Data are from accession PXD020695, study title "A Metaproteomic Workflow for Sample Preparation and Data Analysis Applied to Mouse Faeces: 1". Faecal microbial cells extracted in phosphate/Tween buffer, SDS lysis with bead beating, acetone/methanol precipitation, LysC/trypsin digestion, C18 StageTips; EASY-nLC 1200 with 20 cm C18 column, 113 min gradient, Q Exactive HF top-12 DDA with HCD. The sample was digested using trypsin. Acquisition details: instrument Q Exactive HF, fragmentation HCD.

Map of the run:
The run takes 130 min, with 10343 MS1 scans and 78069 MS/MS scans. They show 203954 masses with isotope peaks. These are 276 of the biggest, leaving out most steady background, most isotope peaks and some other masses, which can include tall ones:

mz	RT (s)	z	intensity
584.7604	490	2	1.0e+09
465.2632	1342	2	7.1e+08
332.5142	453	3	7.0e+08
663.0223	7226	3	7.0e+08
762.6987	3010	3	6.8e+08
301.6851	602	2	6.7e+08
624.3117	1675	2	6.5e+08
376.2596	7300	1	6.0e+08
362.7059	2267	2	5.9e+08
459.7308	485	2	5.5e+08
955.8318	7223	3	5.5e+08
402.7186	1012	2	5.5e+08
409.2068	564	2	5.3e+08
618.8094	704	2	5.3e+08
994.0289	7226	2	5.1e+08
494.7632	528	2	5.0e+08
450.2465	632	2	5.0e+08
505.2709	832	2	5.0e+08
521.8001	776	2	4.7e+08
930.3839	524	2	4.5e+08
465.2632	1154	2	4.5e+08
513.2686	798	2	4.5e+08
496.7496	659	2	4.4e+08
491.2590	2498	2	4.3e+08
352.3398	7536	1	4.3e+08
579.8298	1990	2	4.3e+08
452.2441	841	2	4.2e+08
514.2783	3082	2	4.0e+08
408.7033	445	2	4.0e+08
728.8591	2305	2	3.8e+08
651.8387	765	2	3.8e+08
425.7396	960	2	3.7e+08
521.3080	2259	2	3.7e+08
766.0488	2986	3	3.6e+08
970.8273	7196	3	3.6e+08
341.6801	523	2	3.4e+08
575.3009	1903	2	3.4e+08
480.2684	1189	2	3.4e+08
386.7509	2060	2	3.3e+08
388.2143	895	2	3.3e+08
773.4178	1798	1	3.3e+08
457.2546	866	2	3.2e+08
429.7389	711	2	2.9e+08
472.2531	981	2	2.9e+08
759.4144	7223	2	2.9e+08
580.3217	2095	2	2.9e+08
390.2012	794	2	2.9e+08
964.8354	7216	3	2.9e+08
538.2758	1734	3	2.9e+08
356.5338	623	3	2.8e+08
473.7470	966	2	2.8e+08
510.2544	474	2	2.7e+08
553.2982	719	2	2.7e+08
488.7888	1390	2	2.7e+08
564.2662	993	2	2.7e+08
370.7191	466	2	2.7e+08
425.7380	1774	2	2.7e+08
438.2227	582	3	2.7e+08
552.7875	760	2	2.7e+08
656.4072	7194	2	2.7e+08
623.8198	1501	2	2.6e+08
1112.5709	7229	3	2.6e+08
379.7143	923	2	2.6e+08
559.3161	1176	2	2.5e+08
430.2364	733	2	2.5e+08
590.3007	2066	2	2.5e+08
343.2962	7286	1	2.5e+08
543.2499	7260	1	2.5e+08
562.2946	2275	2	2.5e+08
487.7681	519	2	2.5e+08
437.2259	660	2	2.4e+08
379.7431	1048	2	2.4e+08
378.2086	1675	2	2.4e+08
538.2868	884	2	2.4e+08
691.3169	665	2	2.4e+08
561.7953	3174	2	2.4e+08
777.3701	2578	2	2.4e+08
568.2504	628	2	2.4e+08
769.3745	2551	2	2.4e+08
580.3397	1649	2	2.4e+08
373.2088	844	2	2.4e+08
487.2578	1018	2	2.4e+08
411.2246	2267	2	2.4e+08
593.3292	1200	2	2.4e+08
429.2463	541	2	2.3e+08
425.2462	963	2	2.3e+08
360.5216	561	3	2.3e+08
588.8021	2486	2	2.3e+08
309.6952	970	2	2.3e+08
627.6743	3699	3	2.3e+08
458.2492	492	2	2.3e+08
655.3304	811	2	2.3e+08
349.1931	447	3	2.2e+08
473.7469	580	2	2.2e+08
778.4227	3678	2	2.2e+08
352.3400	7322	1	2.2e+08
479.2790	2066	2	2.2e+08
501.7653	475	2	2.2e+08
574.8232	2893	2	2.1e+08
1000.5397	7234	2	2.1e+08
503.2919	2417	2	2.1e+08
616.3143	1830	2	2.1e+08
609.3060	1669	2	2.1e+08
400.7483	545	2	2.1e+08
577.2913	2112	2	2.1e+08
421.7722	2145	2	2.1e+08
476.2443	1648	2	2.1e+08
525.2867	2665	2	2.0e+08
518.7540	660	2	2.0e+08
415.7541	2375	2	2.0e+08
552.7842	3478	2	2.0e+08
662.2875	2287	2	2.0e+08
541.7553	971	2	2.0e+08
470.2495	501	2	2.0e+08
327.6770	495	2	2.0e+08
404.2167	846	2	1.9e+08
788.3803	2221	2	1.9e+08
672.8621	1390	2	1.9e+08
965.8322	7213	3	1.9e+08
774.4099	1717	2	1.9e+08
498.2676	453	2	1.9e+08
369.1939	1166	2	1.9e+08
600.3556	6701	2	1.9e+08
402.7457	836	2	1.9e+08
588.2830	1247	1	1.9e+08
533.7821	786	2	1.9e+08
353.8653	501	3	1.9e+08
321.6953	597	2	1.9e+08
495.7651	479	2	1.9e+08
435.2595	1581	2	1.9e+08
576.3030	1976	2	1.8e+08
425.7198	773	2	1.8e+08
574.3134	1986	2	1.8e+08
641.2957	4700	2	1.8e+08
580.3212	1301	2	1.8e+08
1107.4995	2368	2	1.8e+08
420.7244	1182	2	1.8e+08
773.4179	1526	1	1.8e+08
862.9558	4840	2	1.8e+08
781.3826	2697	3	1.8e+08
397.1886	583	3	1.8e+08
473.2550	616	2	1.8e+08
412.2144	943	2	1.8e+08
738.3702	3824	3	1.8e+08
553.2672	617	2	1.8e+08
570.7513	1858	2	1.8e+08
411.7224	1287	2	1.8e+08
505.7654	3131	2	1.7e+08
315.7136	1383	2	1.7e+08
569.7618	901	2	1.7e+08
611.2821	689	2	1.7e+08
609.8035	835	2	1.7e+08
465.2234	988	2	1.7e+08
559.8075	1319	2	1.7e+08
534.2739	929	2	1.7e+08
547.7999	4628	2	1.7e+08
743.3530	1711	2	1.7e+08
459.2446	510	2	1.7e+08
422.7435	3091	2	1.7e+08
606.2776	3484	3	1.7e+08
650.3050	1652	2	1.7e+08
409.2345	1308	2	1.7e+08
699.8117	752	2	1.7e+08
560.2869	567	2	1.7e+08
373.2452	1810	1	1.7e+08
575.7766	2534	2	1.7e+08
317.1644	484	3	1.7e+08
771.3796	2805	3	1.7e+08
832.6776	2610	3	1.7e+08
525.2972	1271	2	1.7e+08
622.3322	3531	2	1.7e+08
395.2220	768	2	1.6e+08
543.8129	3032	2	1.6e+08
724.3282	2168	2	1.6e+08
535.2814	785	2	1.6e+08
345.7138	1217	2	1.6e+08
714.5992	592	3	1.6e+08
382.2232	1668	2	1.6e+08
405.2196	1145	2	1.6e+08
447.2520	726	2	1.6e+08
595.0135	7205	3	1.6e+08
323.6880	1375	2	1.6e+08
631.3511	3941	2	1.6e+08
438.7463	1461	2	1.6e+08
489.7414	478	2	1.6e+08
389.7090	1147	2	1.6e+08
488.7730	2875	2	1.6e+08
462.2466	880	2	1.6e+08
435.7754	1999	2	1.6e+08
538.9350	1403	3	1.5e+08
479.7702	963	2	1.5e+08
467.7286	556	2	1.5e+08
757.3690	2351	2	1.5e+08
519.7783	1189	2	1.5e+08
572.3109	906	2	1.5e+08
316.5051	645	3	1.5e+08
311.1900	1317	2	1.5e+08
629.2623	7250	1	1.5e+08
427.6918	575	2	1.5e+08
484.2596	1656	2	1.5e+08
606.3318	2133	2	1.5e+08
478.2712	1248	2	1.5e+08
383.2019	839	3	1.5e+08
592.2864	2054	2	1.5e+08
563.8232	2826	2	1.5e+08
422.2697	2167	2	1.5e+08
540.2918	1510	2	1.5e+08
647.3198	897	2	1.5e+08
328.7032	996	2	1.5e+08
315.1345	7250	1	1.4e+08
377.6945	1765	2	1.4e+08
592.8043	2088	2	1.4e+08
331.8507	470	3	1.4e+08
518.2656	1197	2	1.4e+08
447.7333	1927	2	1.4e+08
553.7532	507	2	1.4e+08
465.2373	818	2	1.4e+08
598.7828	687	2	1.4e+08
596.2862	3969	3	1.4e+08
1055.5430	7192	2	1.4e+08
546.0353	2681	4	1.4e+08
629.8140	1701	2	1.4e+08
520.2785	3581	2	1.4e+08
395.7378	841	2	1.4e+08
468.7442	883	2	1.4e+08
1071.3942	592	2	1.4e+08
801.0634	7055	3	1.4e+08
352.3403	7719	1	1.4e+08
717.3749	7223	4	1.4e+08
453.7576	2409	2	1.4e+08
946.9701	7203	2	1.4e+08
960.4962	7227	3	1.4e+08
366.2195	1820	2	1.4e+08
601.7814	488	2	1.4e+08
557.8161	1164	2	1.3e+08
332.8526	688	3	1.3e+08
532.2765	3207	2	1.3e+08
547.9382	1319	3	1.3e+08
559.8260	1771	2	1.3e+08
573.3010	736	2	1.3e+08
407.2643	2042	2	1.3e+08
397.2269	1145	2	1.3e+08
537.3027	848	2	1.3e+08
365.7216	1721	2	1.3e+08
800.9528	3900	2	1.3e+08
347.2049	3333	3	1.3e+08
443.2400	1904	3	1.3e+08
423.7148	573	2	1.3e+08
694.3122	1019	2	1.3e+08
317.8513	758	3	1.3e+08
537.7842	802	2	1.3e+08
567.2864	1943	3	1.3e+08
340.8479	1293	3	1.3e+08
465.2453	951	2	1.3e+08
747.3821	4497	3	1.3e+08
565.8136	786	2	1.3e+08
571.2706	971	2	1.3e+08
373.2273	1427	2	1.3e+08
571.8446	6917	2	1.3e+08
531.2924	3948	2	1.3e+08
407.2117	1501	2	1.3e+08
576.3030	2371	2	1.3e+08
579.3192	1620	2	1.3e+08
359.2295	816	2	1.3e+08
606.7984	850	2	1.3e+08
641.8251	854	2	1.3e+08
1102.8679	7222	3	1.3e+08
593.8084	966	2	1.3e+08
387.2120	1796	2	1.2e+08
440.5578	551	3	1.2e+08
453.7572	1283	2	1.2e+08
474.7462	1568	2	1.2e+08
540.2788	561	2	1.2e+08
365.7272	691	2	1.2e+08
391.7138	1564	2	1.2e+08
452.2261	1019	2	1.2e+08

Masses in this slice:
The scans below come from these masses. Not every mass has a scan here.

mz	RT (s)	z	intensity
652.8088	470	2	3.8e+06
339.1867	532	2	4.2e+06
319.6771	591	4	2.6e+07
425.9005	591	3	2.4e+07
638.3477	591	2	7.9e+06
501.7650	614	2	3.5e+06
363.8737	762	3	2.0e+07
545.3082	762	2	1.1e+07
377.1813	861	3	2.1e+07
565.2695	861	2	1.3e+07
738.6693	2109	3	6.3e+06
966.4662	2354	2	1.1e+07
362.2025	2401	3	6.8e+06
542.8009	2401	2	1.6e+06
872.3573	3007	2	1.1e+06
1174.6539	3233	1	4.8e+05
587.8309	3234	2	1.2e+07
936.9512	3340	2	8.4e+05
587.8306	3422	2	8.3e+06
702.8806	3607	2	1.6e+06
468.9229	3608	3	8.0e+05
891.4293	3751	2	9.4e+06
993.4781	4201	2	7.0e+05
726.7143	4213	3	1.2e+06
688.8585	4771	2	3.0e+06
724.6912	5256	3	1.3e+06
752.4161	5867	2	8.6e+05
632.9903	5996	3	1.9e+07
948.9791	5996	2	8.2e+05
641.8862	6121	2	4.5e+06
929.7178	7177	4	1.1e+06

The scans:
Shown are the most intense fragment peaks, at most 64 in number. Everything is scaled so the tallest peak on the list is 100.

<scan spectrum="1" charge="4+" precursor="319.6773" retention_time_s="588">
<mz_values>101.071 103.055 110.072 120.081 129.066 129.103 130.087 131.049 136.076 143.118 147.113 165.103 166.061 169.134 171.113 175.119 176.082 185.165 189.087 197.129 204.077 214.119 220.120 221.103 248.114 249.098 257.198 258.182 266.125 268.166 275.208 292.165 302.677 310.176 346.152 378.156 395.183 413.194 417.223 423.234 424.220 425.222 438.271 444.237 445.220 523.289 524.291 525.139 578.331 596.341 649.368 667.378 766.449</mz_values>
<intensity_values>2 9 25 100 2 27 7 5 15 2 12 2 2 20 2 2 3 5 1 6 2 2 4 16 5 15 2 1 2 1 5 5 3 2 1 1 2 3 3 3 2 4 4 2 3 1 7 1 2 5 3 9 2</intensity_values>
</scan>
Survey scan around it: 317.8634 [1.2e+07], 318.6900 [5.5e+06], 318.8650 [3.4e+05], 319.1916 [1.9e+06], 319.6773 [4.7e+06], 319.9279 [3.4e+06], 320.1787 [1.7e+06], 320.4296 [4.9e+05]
Suggested sequence: FQHPVAGTYKK (prob. 99%)
Labelled peaks:
- 120.081: Imm-F
- 129.103: y1-18
- 110.072: Imm-H
- 169.134: internal PV-28
- 136.076: Imm-Y
- 147.113: y1
- 667.378: y6
- 130.087: y1-17
- 197.129: internal PV
- 596.341: y5
- 275.208: y2
- 292.165: internal YK
- 438.271: y3
- 649.368: y6-18
- 413.194: b3
- 266.125: internal QH
- 578.331: y5-18
- 101.071: Imm-Q
- 143.118: internal VA-28
- 171.113: internal VA
- 395.183: b3-18
- 129.066: internal AG
- 766.449: y7
- 257.198: y2-18
- 268.166: internal PVA
- 258.182: y2-17

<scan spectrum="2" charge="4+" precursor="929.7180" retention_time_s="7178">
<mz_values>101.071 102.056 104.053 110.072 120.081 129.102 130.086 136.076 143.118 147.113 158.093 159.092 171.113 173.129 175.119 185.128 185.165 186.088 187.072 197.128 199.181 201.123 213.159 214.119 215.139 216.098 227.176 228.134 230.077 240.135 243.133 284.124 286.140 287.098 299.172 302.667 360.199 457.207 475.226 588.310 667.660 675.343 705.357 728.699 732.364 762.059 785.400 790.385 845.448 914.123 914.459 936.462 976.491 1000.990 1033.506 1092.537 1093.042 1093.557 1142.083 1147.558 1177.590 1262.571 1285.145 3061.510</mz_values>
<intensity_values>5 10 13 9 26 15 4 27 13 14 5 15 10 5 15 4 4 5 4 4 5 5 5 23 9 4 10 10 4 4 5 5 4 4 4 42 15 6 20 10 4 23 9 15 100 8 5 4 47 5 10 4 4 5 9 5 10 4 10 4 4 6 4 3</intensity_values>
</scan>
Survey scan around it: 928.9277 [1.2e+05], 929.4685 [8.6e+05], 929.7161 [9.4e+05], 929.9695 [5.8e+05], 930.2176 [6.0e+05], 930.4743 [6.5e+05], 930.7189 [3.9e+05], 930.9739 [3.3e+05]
Suggested sequence: VNIEVNHATLAGHTFEHELAVAVDNGMLGSIDANR isolated at M+1 (prob. 75%) or VNIEVN[Deamidated]HATLAGHTFEHELAVAVDNGMLGSIDANR (prob. 10%)
A deamidated peptide is hard to tell from a heavier isotope of the unmodified one.
Labelled peaks (first sequence):
- 732.364: y7
- 845.448: y8
- 120.081: Imm-F
- 214.119: b2
- 675.343: y6
- 475.226: y4
- 175.119: y1
- 728.699: b20^3
- 360.199: y3
- 143.118: internal AV-28
- 104.053: Imm-M
- 1142.083: b21^2
- 228.134: internal NI
- 171.113: internal AV
- 102.056: Imm-E
- 588.310: y5
- 1093.042: b20^2 isotope
- 215.139: internal TL
- 1033.506: y10
- 110.072: Imm-H
- 1262.571: y12
- 1092.537: b20^2
- 785.400: b22^3
- 243.133: internal IE
- 201.123: internal SI
- 173.129: internal SI-28
- 158.093: y1-17
- 186.088: internal AN
- 287.098: internal DNG
- 1177.590: b22^2
- 197.128: internal TL-18
- 230.077: internal DN
- 976.491: y9
- 286.140: internal AVD
- 187.072: internal DA
- 185.128: internal LA
- 1147.558: y11

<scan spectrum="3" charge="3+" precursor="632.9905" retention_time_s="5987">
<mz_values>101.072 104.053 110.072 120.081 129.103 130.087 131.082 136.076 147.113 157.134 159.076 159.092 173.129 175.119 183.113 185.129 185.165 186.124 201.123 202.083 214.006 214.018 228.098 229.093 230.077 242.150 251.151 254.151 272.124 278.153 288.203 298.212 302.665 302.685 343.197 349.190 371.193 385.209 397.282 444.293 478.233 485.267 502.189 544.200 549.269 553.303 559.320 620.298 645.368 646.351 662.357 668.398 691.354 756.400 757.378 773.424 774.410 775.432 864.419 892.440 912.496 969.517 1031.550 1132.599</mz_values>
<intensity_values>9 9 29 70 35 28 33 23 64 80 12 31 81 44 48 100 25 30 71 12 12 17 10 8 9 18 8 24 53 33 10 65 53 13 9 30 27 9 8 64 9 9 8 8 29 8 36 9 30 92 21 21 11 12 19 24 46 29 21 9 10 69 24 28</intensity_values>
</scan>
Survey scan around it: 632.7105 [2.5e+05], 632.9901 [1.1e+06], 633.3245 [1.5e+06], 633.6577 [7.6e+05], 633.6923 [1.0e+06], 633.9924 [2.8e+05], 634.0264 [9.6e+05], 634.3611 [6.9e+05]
Suggested sequence: ISANNDEAIGHLIAEAMK (prob. 99%)
Labelled peaks:
- 173.129: a2
- 201.123: b2
- 969.517: y9
- 298.212: internal LIA
- 147.113: y1
- 272.124: internal AEA
- 183.113: b2-18
- 129.103: y1-18
- 278.153: y2
- 349.190: y3
- 110.072: Imm-H
- 775.432: y7
- 549.269: y5
- 130.087: y1-17
- 371.193: internal EAIG
- 254.151: b3-18
- 662.357: y6
- 242.150: internal AIG
- 912.496: y8
- 485.267: y9^2
- 104.053: Imm-M
- 892.440: y17^2
- 478.233: y4
- 385.209: internal IAEA

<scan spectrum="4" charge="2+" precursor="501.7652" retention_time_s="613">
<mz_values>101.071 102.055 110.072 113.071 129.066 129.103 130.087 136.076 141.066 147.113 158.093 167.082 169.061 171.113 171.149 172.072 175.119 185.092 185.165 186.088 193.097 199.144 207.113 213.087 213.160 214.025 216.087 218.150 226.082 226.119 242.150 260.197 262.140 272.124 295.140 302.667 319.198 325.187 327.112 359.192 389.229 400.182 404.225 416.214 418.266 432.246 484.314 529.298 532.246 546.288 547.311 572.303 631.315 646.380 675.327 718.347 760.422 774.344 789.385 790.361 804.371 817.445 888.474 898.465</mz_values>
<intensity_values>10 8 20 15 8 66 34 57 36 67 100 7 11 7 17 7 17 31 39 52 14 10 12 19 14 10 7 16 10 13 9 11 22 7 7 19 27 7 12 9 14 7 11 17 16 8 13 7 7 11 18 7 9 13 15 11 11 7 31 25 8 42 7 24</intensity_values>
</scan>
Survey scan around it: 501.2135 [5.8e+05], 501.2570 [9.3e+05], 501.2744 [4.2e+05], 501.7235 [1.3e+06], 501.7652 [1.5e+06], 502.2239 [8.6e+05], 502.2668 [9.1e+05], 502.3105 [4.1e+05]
Suggested sequence: NAGNVEVTAK (prob. 99%)
Labelled peaks:
- 158.093: a2
- 147.113: y1
- 129.103: y1-18
- 186.088: b2
- 817.445: y8
- 130.087: y1-17
- 319.198: y3
- 547.311: y5
- 218.150: y2
- 418.266: y4
- 646.380: y6
- 760.422: y7
- 169.061: b2-17
- 226.082: b3-17
- 102.055: Imm-E
- 400.182: internal GNVE
- 529.298: y5-18
- 888.474: y9

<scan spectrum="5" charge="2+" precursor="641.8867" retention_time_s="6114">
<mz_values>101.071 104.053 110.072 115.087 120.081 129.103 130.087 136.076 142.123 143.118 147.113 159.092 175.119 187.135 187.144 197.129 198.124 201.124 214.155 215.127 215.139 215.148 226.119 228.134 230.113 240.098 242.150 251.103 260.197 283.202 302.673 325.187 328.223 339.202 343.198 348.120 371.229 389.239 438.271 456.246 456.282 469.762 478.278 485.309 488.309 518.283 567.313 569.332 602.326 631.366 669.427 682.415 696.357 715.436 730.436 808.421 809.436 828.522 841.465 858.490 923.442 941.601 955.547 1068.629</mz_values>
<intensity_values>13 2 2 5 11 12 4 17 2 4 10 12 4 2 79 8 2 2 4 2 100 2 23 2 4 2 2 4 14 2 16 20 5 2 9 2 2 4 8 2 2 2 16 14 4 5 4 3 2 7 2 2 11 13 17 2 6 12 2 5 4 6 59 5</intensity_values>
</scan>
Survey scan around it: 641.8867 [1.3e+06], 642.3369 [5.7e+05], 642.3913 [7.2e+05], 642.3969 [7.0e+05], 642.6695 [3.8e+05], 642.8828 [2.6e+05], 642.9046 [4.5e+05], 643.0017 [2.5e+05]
Suggested sequence: TLIPQVIEELK (prob. 99%)
Labelled peaks:
- 215.139: b2
- 187.144: a2
- 955.547: y8
- 226.119: internal PQ
- 325.187: internal PQV
- 730.436: y6
- 478.278: y8^2
- 260.197: y2
- 101.071: Imm-Q
- 129.103: y1-18
- 696.357: internal PQVIEE
- 147.113: y1
- 197.129: b2-18
- 438.271: internal IPQV
- 631.366: y5
- 1068.629: y9
- 518.283: y4
- 328.223: b3
- 858.490: y7
- 130.087: y1-17
- 567.313: internal PQVIE
- 389.239: y3
- 198.124: internal PQ-28
- 339.202: internal IPQ
- 841.465: y7-17
- 469.762: y8-17^2
- 228.134: internal QV
- 371.229: y3-18
Looks chimeric with: ITQIIGAVLDIK, charge 2, m/z 642.40; its peaks: b3 343.198, b4 456.282, y4 488.309, y7 715.436, y8 828.522, y9 941.601

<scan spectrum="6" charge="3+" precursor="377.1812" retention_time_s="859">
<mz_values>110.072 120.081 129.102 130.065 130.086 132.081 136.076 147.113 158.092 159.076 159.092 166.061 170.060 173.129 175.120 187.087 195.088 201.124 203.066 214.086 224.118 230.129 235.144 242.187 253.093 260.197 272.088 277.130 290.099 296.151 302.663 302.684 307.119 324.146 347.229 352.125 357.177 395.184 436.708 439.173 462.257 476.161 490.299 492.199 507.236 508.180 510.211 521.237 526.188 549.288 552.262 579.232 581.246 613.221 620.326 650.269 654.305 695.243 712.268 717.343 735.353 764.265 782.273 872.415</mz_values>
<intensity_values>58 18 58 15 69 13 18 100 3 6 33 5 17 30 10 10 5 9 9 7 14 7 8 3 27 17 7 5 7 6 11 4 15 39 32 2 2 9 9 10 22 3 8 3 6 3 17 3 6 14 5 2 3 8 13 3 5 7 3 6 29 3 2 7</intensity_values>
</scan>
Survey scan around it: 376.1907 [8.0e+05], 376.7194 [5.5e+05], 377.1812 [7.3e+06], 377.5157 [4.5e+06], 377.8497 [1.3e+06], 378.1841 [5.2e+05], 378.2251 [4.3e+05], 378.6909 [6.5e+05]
Suggested sequence: AWHDASDSIK (prob. 99%)
Labelled peaks:
- 147.113: y1
- 130.086: y1-17
- 110.072: Imm-H
- 129.102: y1-18
- 324.146: internal WH
- 159.092: Imm-W
- 347.229: y3
- 173.129: internal SI-28
- 735.353: y7
- 253.093: internal HD
- 462.257: y4
- 510.211: b4
- 260.197: y2
- 549.288: y5
- 620.326: y6
- 439.173: internal WHD
- 395.184: b3
- 203.066: internal SD
- 436.708: y8^2
- 201.124: internal SI
- 272.088: internal SDS-18
- 872.415: y8
- 230.129: a2
- 290.099: internal SDS
- 159.076: internal AS
- 296.151: internal WH-28
- 717.343: y7-18
- 242.187: y2-18
- 521.237: y9-17^2
- 492.199: b4-18
- 581.246: b5
- 650.269: b6-18

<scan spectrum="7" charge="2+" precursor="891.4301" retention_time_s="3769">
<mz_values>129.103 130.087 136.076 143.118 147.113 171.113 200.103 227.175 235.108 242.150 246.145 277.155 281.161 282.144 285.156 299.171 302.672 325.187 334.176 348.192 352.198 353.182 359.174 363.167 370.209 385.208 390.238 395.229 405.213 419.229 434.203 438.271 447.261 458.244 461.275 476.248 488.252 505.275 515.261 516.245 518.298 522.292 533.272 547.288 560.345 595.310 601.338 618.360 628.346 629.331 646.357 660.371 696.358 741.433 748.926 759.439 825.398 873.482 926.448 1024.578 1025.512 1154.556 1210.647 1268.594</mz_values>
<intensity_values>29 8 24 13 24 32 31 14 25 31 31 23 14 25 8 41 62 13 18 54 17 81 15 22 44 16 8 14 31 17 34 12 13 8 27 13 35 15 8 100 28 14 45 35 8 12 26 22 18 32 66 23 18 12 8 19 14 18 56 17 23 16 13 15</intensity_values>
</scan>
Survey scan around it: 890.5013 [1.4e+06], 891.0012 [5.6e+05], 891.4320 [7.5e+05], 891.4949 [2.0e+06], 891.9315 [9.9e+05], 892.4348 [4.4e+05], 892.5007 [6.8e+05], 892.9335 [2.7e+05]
Suggested sequence: LGVDENEVTETAEFTK (prob. 99%)
Labelled peaks:
- 926.448: y8
- 171.113: b2
- 129.103: y1-18
- 147.113: y1
- 1025.512: y9
- 696.358: y6
- 1154.556: y10
- 385.208: b4
- 1268.594: y11
- 825.398: y7
- 395.229: y3
- 143.118: a2
- 595.310: y5
- 130.087: y1-17

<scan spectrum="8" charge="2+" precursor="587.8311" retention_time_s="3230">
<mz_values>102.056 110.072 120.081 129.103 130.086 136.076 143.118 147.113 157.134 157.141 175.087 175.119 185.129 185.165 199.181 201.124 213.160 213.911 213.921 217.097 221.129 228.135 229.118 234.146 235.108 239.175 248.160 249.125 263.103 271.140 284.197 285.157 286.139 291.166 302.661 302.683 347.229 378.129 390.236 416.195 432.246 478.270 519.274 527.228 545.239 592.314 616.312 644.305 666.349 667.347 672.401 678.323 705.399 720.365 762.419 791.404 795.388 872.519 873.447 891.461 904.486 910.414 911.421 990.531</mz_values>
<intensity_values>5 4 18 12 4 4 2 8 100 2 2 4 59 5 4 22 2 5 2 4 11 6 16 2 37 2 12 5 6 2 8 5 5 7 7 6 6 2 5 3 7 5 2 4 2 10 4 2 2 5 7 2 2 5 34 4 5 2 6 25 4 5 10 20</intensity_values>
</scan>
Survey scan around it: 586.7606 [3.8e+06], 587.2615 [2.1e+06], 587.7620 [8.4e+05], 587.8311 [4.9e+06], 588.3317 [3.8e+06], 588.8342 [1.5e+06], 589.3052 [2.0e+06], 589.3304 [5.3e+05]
Suggested sequence: AIVEGINMVTK (prob. 99%)
Labelled peaks:
- 157.134: a2
- 185.129: b2
- 762.419: y7
- 891.461: y8
- 201.124: internal VT
- 990.531: y9
- 229.118: internal VE
- 248.160: y2
- 129.103: y1-18
- 592.314: y5
- 284.197: b3
- 147.113: y1
- 347.229: y3
- 873.447: y8-18
- 228.135: internal IN
- 102.056: Imm-E
- 185.165: internal IV-28
- 285.157: internal GIN
- 478.270: y4
- 286.139: internal VEG
- 130.086: y1-17
- 416.195: internal GINM
- 705.399: y6
- 213.160: internal IV

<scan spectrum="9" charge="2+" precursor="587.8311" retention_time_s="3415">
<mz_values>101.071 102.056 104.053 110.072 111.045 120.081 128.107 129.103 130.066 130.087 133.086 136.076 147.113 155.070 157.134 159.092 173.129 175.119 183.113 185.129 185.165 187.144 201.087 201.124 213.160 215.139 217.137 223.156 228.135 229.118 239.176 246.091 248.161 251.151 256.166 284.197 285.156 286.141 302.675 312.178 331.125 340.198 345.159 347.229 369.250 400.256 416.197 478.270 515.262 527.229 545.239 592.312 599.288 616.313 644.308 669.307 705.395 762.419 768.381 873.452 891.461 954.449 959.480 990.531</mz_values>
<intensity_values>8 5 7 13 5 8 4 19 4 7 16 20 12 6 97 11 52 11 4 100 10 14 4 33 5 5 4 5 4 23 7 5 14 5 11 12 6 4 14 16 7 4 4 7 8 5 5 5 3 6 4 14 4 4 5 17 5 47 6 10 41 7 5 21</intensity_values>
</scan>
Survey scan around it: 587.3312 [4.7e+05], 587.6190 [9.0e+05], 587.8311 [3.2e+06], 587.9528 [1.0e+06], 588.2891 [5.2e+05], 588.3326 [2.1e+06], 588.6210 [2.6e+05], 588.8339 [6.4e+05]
The same precursor as scan 8, but 3 min later. The peaks in common include scan 8's y2, y3, y4, y5, y6, y7, y8 and y9.
Suggested sequence: AIVEGINMVTK (prob. 99%)
Labelled peaks:
- 185.129: b2
- 157.134: a2
- 173.129: internal VT-28
- 762.419: y7
- 891.461: y8
- 201.124: internal VT
- 229.118: internal VE
- 990.531: y9
- 129.103: y1-18
- 592.312: y5
- 248.161: y2
- 284.197: b3
- 147.113: y1
- 873.452: y8-18
- 185.165: internal IV-28
- 347.229: y3
- 130.087: y1-17
- 104.053: Imm-M
- 285.156: internal GIN
- 478.270: y4
- 102.056: Imm-E
- 246.091: internal NM
- 705.395: y6
- 213.160: internal IV
- 416.197: internal GINM
- 228.135: internal IN
- 286.141: internal VEG
- 183.113: internal VT-18
- 345.159: internal NMV

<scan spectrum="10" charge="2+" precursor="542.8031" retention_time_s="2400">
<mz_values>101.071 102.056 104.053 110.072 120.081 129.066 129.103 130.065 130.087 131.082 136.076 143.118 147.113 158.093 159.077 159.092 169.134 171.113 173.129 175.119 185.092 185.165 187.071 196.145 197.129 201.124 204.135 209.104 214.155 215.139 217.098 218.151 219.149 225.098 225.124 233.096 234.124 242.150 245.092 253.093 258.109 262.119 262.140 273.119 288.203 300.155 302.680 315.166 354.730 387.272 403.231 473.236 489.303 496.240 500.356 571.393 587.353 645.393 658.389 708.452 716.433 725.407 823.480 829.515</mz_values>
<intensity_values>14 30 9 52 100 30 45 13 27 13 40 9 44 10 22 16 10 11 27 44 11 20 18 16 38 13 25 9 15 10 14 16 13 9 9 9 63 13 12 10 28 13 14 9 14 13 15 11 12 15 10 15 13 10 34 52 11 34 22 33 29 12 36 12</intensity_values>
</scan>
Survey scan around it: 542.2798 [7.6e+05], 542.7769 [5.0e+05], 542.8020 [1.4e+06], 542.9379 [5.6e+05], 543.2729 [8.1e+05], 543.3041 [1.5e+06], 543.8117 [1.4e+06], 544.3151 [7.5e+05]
Suggested sequence: NFDHALVLR (prob. 90%)
Labelled peaks:
- 120.081: Imm-F
- 234.124: a2
- 571.393: y5
- 110.072: Imm-H
- 175.119: y1
- 823.480: y7
- 500.356: y4
- 708.452: y6
- 387.272: y3
- 288.203: y2
- 262.119: b2
- 245.092: b2-17
- 354.730: y6^2
- 158.093: y1-17

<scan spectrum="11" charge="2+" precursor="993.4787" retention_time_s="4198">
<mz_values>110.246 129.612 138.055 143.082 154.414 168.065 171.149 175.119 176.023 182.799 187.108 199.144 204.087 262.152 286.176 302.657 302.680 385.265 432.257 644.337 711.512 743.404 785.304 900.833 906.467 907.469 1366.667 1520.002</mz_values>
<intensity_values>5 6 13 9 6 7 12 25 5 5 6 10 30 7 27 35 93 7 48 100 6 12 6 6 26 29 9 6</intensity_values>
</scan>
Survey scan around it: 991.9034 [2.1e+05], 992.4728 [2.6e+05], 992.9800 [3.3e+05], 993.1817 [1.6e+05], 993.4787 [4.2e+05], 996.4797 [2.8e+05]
Suggested sequence: VVSMSDSDGSIYVPDGISR isolated at M+2 (prob. 90%)
Labelled peaks:
- 644.337: y6
- 432.257: y4
- 907.469: y8 isotope
- 286.176: b3
- 906.467: y8
- 175.119: y1
- 171.149: a2
- 743.404: y7
- 199.144: b2
- 262.152: y2
- 187.108: internal VS

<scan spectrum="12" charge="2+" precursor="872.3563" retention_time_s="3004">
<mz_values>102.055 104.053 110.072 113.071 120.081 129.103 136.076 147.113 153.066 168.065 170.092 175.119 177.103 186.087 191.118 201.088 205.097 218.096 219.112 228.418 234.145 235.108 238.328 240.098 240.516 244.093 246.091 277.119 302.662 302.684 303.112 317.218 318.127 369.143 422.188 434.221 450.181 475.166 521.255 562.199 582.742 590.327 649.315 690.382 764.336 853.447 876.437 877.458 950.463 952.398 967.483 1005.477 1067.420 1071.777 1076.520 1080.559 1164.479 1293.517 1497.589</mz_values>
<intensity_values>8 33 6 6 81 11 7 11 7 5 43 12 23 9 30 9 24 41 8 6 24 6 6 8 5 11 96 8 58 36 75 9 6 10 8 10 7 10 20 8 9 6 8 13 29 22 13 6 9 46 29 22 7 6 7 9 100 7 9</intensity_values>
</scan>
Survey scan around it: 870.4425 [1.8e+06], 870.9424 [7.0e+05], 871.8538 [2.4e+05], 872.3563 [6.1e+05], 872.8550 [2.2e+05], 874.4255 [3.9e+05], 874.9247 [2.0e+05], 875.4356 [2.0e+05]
Suggested sequence: NMGFEPDGMSNEQMR isolated at M+1 (prob. 99%)
Labelled peaks:
- 1164.479: y10
- 246.091: b2
- 120.081: Imm-F
- 303.112: b3
- 952.398: y8
- 218.096: a2
- 104.053: Imm-M
- 764.336: y6
- 205.097: internal GF
- 177.103: internal GF-28
- 175.119: y1
- 244.093: internal NE
- 434.221: y3
- 582.742: y10^2
- 102.055: Imm-E
- 562.199: b5-17
- 277.119: internal FE
- 422.188: a4
- 1293.517: y11
- 1067.420: y9
- 450.181: b4

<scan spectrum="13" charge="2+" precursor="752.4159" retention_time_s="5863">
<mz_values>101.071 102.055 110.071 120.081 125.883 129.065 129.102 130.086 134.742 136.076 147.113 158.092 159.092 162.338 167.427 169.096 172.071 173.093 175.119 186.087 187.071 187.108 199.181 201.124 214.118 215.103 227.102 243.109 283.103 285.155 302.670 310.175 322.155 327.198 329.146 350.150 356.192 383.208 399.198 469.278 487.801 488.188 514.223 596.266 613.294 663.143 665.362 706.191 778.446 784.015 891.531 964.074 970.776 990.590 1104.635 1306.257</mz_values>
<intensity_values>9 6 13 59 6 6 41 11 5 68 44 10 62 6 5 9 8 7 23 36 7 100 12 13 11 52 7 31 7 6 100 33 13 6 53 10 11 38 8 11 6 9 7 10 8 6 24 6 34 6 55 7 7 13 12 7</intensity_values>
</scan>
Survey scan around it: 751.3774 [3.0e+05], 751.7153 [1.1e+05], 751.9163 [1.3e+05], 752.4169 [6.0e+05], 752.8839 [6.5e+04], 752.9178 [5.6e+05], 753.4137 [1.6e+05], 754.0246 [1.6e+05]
Suggested sequence: DVNANVILNQLYK (prob. 99%)
Labelled peaks:
- 187.108: a2
- 136.076: Imm-Y
- 891.531: y7
- 329.146: b3
- 215.103: b2
- 147.113: y1
- 129.102: y1-18
- 186.087: internal NA
- 778.446: y6
- 310.175: y2
- 243.109: internal NQ
- 665.362: y5
- 990.590: y8
- 1104.635: y9
- 214.118: internal VN
- 130.086: y1-17
- 469.278: internal ILNQ
- 356.192: internal LNQ
- 158.092: internal NA-28
- 596.266: b6-17
- 101.071: Imm-Q
- 613.294: b6
- 399.198: internal VNAN
- 514.223: b5
- 285.155: internal VNA

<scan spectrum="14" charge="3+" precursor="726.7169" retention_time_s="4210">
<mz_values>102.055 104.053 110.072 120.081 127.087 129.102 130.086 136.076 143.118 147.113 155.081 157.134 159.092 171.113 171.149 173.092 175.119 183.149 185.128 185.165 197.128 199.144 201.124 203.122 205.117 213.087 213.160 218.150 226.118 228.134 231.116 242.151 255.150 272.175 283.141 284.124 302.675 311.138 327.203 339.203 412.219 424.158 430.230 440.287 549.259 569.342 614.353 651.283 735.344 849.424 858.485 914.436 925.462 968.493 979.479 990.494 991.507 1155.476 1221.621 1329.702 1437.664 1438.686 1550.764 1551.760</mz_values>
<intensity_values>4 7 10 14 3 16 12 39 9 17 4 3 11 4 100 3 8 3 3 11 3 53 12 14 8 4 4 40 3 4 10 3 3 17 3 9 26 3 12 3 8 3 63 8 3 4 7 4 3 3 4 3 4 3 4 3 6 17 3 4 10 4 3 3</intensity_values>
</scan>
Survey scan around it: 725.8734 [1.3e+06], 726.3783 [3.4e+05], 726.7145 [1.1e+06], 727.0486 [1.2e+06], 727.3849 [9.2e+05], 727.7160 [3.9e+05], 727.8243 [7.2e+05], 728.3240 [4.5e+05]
Suggested sequence: VVINGDNHPQITFEAIPDAK (prob. 90%)
Labelled peaks:
- 171.149: a2
- 430.230: y4
- 199.144: b2
- 218.150: y2
- 147.113: y1
- 129.102: y1-18
- 120.081: Imm-F
- 201.124: y2-17
- 130.086: y1-17
- 327.203: internal VIN
- 185.165: internal VI-28
- 110.072: Imm-H
- 284.124: internal PDA
- 412.219: y4-18
- 614.353: y6
- 991.507: y9
- 102.055: Imm-E
- 213.087: internal PD
- 213.160: internal VI
- 1329.702: y12
- 228.134: internal IN
- 242.151: internal QI
- 849.424: b8
- 990.494: y18^2
- 185.128: internal AI
- 226.118: internal PQ
- 339.203: internal PQI
- 424.158: internal GDNH
- 157.134: internal AI-28

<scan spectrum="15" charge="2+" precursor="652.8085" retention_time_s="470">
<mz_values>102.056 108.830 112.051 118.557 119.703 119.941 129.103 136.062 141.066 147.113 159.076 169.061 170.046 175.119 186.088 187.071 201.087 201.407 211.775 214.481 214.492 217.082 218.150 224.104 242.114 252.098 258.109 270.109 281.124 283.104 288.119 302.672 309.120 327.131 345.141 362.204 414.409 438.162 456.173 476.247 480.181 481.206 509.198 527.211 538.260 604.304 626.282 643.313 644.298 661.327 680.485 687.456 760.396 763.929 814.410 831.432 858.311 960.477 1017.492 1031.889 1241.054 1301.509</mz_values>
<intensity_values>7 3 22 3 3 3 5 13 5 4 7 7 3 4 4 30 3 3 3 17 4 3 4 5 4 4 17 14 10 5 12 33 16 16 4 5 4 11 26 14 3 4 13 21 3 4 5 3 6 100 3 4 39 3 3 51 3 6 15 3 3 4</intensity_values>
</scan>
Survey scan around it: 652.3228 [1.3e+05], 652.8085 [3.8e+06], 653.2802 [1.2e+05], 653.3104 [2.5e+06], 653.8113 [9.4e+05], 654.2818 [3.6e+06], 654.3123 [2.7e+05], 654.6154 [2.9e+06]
Suggested sequence: EGTGEAVGQNGSAK (prob. 99%)
Labelled peaks:
- 661.327: y7
- 831.432: y9
- 760.396: y8
- 187.071: b2
- 456.173: b5-18
- 527.211: b6-18
- 258.109: internal GEA
- 327.131: b4-18
- 1017.492: y11
- 476.247: y5
- 270.109: b3-18
- 288.119: b3
- 159.076: a2
- 169.061: b2-18
- 102.056: a1
- 960.477: y10
- 129.103: y1-18
- 626.282: b7-18
- 362.204: y4
- 186.088: internal GQ
- 218.150: y2
- 147.113: y1
- 604.304: y6
- 345.141: b4
- 643.313: y7-18
- 201.087: internal EA
- 814.410: y9-17

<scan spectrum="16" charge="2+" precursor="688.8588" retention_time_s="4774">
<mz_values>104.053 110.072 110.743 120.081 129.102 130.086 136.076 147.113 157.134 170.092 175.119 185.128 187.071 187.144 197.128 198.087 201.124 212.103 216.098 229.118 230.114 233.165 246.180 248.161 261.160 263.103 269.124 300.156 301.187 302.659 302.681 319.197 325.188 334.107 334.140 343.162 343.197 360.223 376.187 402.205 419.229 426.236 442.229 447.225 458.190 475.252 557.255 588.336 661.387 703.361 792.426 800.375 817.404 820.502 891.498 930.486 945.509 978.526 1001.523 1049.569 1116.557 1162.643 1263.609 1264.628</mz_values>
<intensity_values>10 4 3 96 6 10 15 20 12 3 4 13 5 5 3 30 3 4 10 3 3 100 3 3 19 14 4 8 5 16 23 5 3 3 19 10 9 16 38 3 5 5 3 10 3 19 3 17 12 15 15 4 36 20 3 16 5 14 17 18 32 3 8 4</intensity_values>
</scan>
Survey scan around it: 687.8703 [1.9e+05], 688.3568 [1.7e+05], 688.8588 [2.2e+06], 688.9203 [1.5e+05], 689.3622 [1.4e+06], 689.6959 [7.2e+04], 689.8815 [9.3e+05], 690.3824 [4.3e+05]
Suggested sequence: IFDALNDIDNVK (prob. 99%)
Labelled peaks:
- 233.165: a2
- 120.081: Imm-F
- 376.187: b3
- 817.404: y7
- 1116.557: y10
- 147.113: y1
- 261.160: b2
- 334.140: internal FDA
- 475.252: y4
- 588.336: y5
- 1001.523: y9
- 360.223: y3
- 930.486: y8
- 703.361: y6
- 263.103: internal FD
- 185.128: internal AL
- 157.134: internal AL-28
- 447.225: b4
- 130.086: y1-17
- 343.162: internal LND
- 343.197: y3-17
- 1263.609: y11
- 300.156: internal DAL
- 129.102: y1-18
- 419.229: a4
- 187.071: internal DA
- 800.375: y7-17
- 458.190: internal NDID
- 442.229: internal IDNV
- 246.180: y2
- 201.124: internal DI-28
- 229.118: internal DI
Looks chimeric with: GASLASVMGATLATK, charge 2, m/z 689.38; its peaks: b3 216.098, y2 248.161, y3 319.197, y7 661.387, y8 792.426, y9 891.498, y10 978.526, y11 1049.569, y12 1162.643

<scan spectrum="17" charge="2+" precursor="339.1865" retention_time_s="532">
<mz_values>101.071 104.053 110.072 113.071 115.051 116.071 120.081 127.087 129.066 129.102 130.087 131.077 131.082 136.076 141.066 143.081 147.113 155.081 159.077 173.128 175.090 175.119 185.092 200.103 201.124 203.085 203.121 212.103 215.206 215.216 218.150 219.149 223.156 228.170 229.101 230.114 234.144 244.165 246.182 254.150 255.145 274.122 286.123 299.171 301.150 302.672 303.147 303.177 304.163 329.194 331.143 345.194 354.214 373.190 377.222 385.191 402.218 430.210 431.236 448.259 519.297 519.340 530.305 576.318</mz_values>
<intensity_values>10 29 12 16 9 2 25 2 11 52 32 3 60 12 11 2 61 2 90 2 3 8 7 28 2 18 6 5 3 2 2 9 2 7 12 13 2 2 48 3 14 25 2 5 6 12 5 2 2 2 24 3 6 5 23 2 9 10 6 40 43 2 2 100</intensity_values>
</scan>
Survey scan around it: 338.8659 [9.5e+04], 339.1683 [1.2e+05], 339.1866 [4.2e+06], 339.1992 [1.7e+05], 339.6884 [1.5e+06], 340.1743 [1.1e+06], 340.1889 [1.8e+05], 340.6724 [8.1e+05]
Suggested sequence: TGAAMVK (prob. 95%)
Labelled peaks:
- 576.318: y6
- 159.077: b2
- 147.113: y1
- 131.082: a2
- 129.102: y1-18
- 246.182: y2
- 519.297: y5
- 448.259: y4
- 130.087: y1-17
- 104.053: Imm-M
- 200.103: internal GAA
- 274.122: internal AAM
- 331.143: internal GAAM
- 377.222: y3
- 203.085: internal AM
- 230.114: b3
- 141.066: b2-18
- 129.066: internal GA
- 101.071: internal GA-28
- 228.170: y2-18
- 431.236: y4-17
- 301.150: b4
- 212.103: b3-18
- 373.190: internal AAMV
- 175.090: internal AM-28
- 143.081: internal AA

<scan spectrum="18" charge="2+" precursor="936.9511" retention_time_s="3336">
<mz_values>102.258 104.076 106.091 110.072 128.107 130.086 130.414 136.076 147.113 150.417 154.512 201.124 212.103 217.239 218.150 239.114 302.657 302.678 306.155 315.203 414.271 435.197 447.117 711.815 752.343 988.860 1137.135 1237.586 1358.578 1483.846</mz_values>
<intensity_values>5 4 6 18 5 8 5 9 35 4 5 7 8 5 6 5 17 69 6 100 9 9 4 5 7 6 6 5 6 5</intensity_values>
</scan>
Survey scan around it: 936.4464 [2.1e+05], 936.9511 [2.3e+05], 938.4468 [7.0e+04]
Suggested sequence: VTPAHELEDGMDYVPAK isolated at M+1 (prob. 90%)
Labelled peaks:
- 315.203: y3
- 147.113: y1
- 110.072: Imm-H
- 136.076: Imm-Y
- 414.271: y4
- 435.197: internal PAHE
- 130.086: y1-17
- 752.343: y13^2
- 201.124: b2
- 306.155: internal PAH
- 218.150: y2
- 1237.586: y11

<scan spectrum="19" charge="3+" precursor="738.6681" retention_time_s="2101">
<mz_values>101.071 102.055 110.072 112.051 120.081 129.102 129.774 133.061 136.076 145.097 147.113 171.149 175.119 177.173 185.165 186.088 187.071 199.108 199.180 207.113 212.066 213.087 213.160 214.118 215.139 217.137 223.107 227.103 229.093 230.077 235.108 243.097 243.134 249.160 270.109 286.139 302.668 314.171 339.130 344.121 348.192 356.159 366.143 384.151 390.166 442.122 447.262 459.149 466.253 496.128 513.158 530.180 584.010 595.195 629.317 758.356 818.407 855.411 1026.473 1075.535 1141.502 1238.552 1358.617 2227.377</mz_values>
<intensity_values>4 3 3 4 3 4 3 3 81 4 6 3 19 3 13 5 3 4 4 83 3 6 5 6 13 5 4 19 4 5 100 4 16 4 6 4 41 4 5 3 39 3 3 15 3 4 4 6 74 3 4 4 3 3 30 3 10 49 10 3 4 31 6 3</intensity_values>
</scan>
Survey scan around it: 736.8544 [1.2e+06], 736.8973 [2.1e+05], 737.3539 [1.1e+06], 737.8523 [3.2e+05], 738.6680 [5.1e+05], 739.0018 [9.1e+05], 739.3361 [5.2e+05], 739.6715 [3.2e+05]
Suggested sequence: AYIVNNDDAPDGNPEYPGHR (prob. 99%)
Labelled peaks:
- 235.108: b2
- 207.113: a2
- 136.076: Imm-Y
- 466.253: y4
- 855.411: y7
- 348.192: b3
- 1238.552: y11
- 629.317: y5
- 175.119: y1
- 227.103: internal PE
- 384.151: internal PDGN
- 185.165: internal IV-28
- 1026.473: y9
- 214.118: internal VN
- 213.087: internal PD
- 270.109: internal PDG
- 459.149: internal NNDD
- 213.160: internal IV
- 230.077: internal ND
- 447.262: b4
- 229.093: internal NN
- 199.108: internal PE-28
- 1141.502: y10
- 758.356: y6
- 102.055: Imm-E
- 187.071: internal DA
- 110.072: Imm-H
- 344.121: internal NND
- 390.166: internal PEY

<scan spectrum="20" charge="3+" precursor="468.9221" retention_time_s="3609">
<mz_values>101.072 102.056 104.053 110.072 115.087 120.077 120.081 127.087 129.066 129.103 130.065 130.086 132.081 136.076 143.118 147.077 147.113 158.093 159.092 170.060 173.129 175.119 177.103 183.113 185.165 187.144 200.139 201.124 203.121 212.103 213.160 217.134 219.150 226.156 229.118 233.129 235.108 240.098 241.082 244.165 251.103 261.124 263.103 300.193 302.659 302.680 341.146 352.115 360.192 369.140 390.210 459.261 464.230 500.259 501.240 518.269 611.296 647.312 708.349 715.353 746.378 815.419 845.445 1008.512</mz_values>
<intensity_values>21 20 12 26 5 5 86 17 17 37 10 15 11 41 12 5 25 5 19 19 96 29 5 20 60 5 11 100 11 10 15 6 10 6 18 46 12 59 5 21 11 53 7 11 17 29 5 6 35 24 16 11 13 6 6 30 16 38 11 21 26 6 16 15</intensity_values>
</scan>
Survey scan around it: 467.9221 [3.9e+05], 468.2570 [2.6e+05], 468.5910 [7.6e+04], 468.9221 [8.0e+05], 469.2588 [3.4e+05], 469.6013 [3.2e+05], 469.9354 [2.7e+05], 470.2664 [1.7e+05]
Suggested sequence: SLVPYVVEQTNR (prob. 99%)
Labelled peaks:
- 201.124: b2
- 173.129: a2
- 136.076: Imm-Y
- 647.312: y5
- 360.192: internal VPY
- 518.269: y4
- 175.119: y1
- 746.378: y6
- 101.072: Imm-Q
- 102.056: Imm-E
- 183.113: b2-18
- 390.210: y3
- 845.445: y7
- 1008.512: y8
- 300.193: b3
- 459.261: internal VPYV
- 500.259: y4-18
- 501.240: y4-17
- 158.093: y1-17

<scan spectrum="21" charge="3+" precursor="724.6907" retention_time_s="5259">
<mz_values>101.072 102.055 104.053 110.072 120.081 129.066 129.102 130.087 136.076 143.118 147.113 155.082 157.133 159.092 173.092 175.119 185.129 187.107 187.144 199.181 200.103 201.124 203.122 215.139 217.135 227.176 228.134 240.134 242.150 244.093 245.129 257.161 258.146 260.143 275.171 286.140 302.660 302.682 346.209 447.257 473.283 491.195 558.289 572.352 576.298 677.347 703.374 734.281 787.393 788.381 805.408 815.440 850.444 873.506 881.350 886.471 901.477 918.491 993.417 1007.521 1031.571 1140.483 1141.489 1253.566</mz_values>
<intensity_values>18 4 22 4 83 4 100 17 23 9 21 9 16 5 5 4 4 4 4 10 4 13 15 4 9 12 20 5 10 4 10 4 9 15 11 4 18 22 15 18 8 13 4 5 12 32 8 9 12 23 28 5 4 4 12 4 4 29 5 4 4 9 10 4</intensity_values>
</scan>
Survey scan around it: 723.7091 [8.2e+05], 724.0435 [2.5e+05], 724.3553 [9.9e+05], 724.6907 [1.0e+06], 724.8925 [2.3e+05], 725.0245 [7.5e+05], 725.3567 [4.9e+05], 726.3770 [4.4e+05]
Suggested sequence: MKPFMDENFLLQTETAQK isolated at M+1 (prob. 99%)
Labelled peaks:
- 129.102: y1-18
- 120.081: Imm-F
- 677.347: y6
- 918.491: y8
- 805.408: y7
- 788.381: y7-17
- 104.053: Imm-M
- 147.113: y1
- 447.257: y4
- 101.072: Imm-Q
- 130.087: y1-17
- 346.209: y3
- 260.143: b2
- 491.195: internal PFMD
- 227.176: internal LL
- 787.393: y7-18
- 576.298: y5
- 275.171: y2
- 1141.489: b9 isotope
- 242.150: internal LQ
- 199.181: internal LL-28
- 245.129: internal PF
- 155.082: internal TA-18
- 217.135: internal PF-28
- 258.146: y2-17
- 1140.483: b9
- 734.281: internal PFMDEN
- 993.417: b8
- 173.092: internal TA
- 200.103: internal AQ
- 1031.571: y9
- 102.055: Imm-E
- 244.093: internal EN
- 1253.566: b10
- 257.161: y2-18
- 558.289: y5-18

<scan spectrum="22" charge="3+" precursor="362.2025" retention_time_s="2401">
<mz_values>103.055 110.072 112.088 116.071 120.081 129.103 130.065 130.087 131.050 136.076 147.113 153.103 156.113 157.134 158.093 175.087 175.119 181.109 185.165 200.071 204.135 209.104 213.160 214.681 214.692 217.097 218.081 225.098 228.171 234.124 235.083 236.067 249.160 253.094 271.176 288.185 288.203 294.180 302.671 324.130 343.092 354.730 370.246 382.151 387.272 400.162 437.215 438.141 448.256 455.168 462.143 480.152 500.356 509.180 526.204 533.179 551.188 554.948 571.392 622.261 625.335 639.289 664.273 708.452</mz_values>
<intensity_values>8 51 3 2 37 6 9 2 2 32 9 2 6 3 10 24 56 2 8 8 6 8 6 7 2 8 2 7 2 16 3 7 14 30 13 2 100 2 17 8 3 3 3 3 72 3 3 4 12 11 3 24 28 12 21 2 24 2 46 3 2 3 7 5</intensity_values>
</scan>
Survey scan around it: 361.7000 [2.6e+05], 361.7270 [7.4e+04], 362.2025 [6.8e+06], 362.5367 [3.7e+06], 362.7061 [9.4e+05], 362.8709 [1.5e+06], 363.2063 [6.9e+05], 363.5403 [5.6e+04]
The same neutral mass as scan 10, in a different charge state and at about the same time. The peaks in common include scan 10's y1, y2, y3, y4, y5, y6 and y6^2.
Suggested sequence: NFDHALVLR (prob. 99%)
Labelled peaks:
- 288.203: y2
- 387.272: y3
- 175.119: y1
- 110.072: Imm-H
- 571.392: y5
- 120.081: Imm-F
- 253.094: internal DH
- 500.356: y4
- 234.124: a2
- 271.176: y2-17
- 158.093: y1-17
- 209.104: internal HA
- 324.130: internal DHA
- 185.165: internal LV-28
- 225.098: internal DH-28
- 213.160: internal LV
- 708.452: y6
- 370.246: y3-17
- 400.162: internal FDH
- 437.215: internal DHAL
- 112.088: Imm-R-17
- 354.730: y6^2
- 181.109: internal HA-28

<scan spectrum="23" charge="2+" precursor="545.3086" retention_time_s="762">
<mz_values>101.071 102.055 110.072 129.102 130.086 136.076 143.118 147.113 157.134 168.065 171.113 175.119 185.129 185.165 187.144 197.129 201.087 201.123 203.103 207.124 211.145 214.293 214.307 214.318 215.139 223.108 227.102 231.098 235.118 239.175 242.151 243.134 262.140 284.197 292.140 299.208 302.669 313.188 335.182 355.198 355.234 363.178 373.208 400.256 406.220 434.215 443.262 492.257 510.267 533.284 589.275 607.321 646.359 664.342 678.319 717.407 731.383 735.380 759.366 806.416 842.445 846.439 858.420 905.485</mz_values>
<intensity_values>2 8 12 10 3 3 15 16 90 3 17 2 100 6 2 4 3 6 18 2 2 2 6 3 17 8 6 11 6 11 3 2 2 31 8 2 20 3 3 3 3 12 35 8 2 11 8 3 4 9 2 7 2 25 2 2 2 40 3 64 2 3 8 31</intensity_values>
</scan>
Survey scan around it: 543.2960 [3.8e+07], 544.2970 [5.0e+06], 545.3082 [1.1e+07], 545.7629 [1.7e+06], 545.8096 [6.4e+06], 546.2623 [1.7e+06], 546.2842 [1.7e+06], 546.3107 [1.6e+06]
Suggested sequence: ALVAAGPHPEK (prob. 99%)
Labelled peaks:
- 185.129: b2
- 157.134: a2
- 806.416: y8
- 735.380: y7
- 373.208: y3
- 284.197: b3
- 905.485: y9
- 664.342: y6
- 171.113: internal VA
- 147.113: y1
- 143.118: internal VA-28
- 110.072: Imm-H
- 363.178: internal AGPH
- 129.102: y1-18
- 292.140: internal GPH
- 102.055: Imm-E
- 607.321: y5
- 227.102: internal PE
- 235.118: internal PH
- 510.267: y4
- 130.086: y1-17
- 355.198: y3-18
- 355.234: b4
- 242.151: internal VAA
- 492.257: y4-18
- 717.407: b8
- 207.124: internal PH-28

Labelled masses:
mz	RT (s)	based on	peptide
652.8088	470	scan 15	EGTGEAVGQNGSAK
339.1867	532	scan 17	TGAAMVK
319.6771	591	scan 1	FQHPVAGTYKK
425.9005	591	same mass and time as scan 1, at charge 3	FQHPVAGTYKK
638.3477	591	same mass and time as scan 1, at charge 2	FQHPVAGTYKK
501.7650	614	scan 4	NAGNVEVTAK
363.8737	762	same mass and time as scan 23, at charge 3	ALVAAGPHPEK
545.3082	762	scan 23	ALVAAGPHPEK
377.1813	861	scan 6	AWHDASDSIK
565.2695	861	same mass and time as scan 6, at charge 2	AWHDASDSIK
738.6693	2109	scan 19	AYIVNNDDAPDGNPEYPGHR
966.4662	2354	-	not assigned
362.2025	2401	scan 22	NFDHALVLR
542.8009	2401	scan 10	NFDHALVLR
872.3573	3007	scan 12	NMGFEPDGMSNEQMR isolated at M+1
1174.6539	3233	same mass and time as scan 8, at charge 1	AIVEGINMVTK
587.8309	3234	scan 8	AIVEGINMVTK
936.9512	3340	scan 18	VTPAHELEDGMDYVPAK isolated at M+1
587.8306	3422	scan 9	AIVEGINMVTK
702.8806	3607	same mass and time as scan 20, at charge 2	SLVPYVVEQTNR
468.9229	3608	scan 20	SLVPYVVEQTNR
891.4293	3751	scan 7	LGVDENEVTETAEFTK
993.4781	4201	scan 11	VVSMSDSDGSIYVPDGISR isolated at M+2
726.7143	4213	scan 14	VVINGDNHPQITFEAIPDAK
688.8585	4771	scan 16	IFDALNDIDNVK
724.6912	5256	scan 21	MKPFMDENFLLQTETAQK isolated at M+1
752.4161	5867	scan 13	DVNANVILNQLYK
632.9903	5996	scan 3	ISANNDEAIGHLIAEAMK
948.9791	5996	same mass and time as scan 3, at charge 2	ISANNDEAIGHLIAEAMK
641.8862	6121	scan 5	TLIPQVIEELK
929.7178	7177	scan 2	VNIEVNHATLAGHTFEHELAVAVDNGMLGSIDANR isolated at M+1 (uncertain)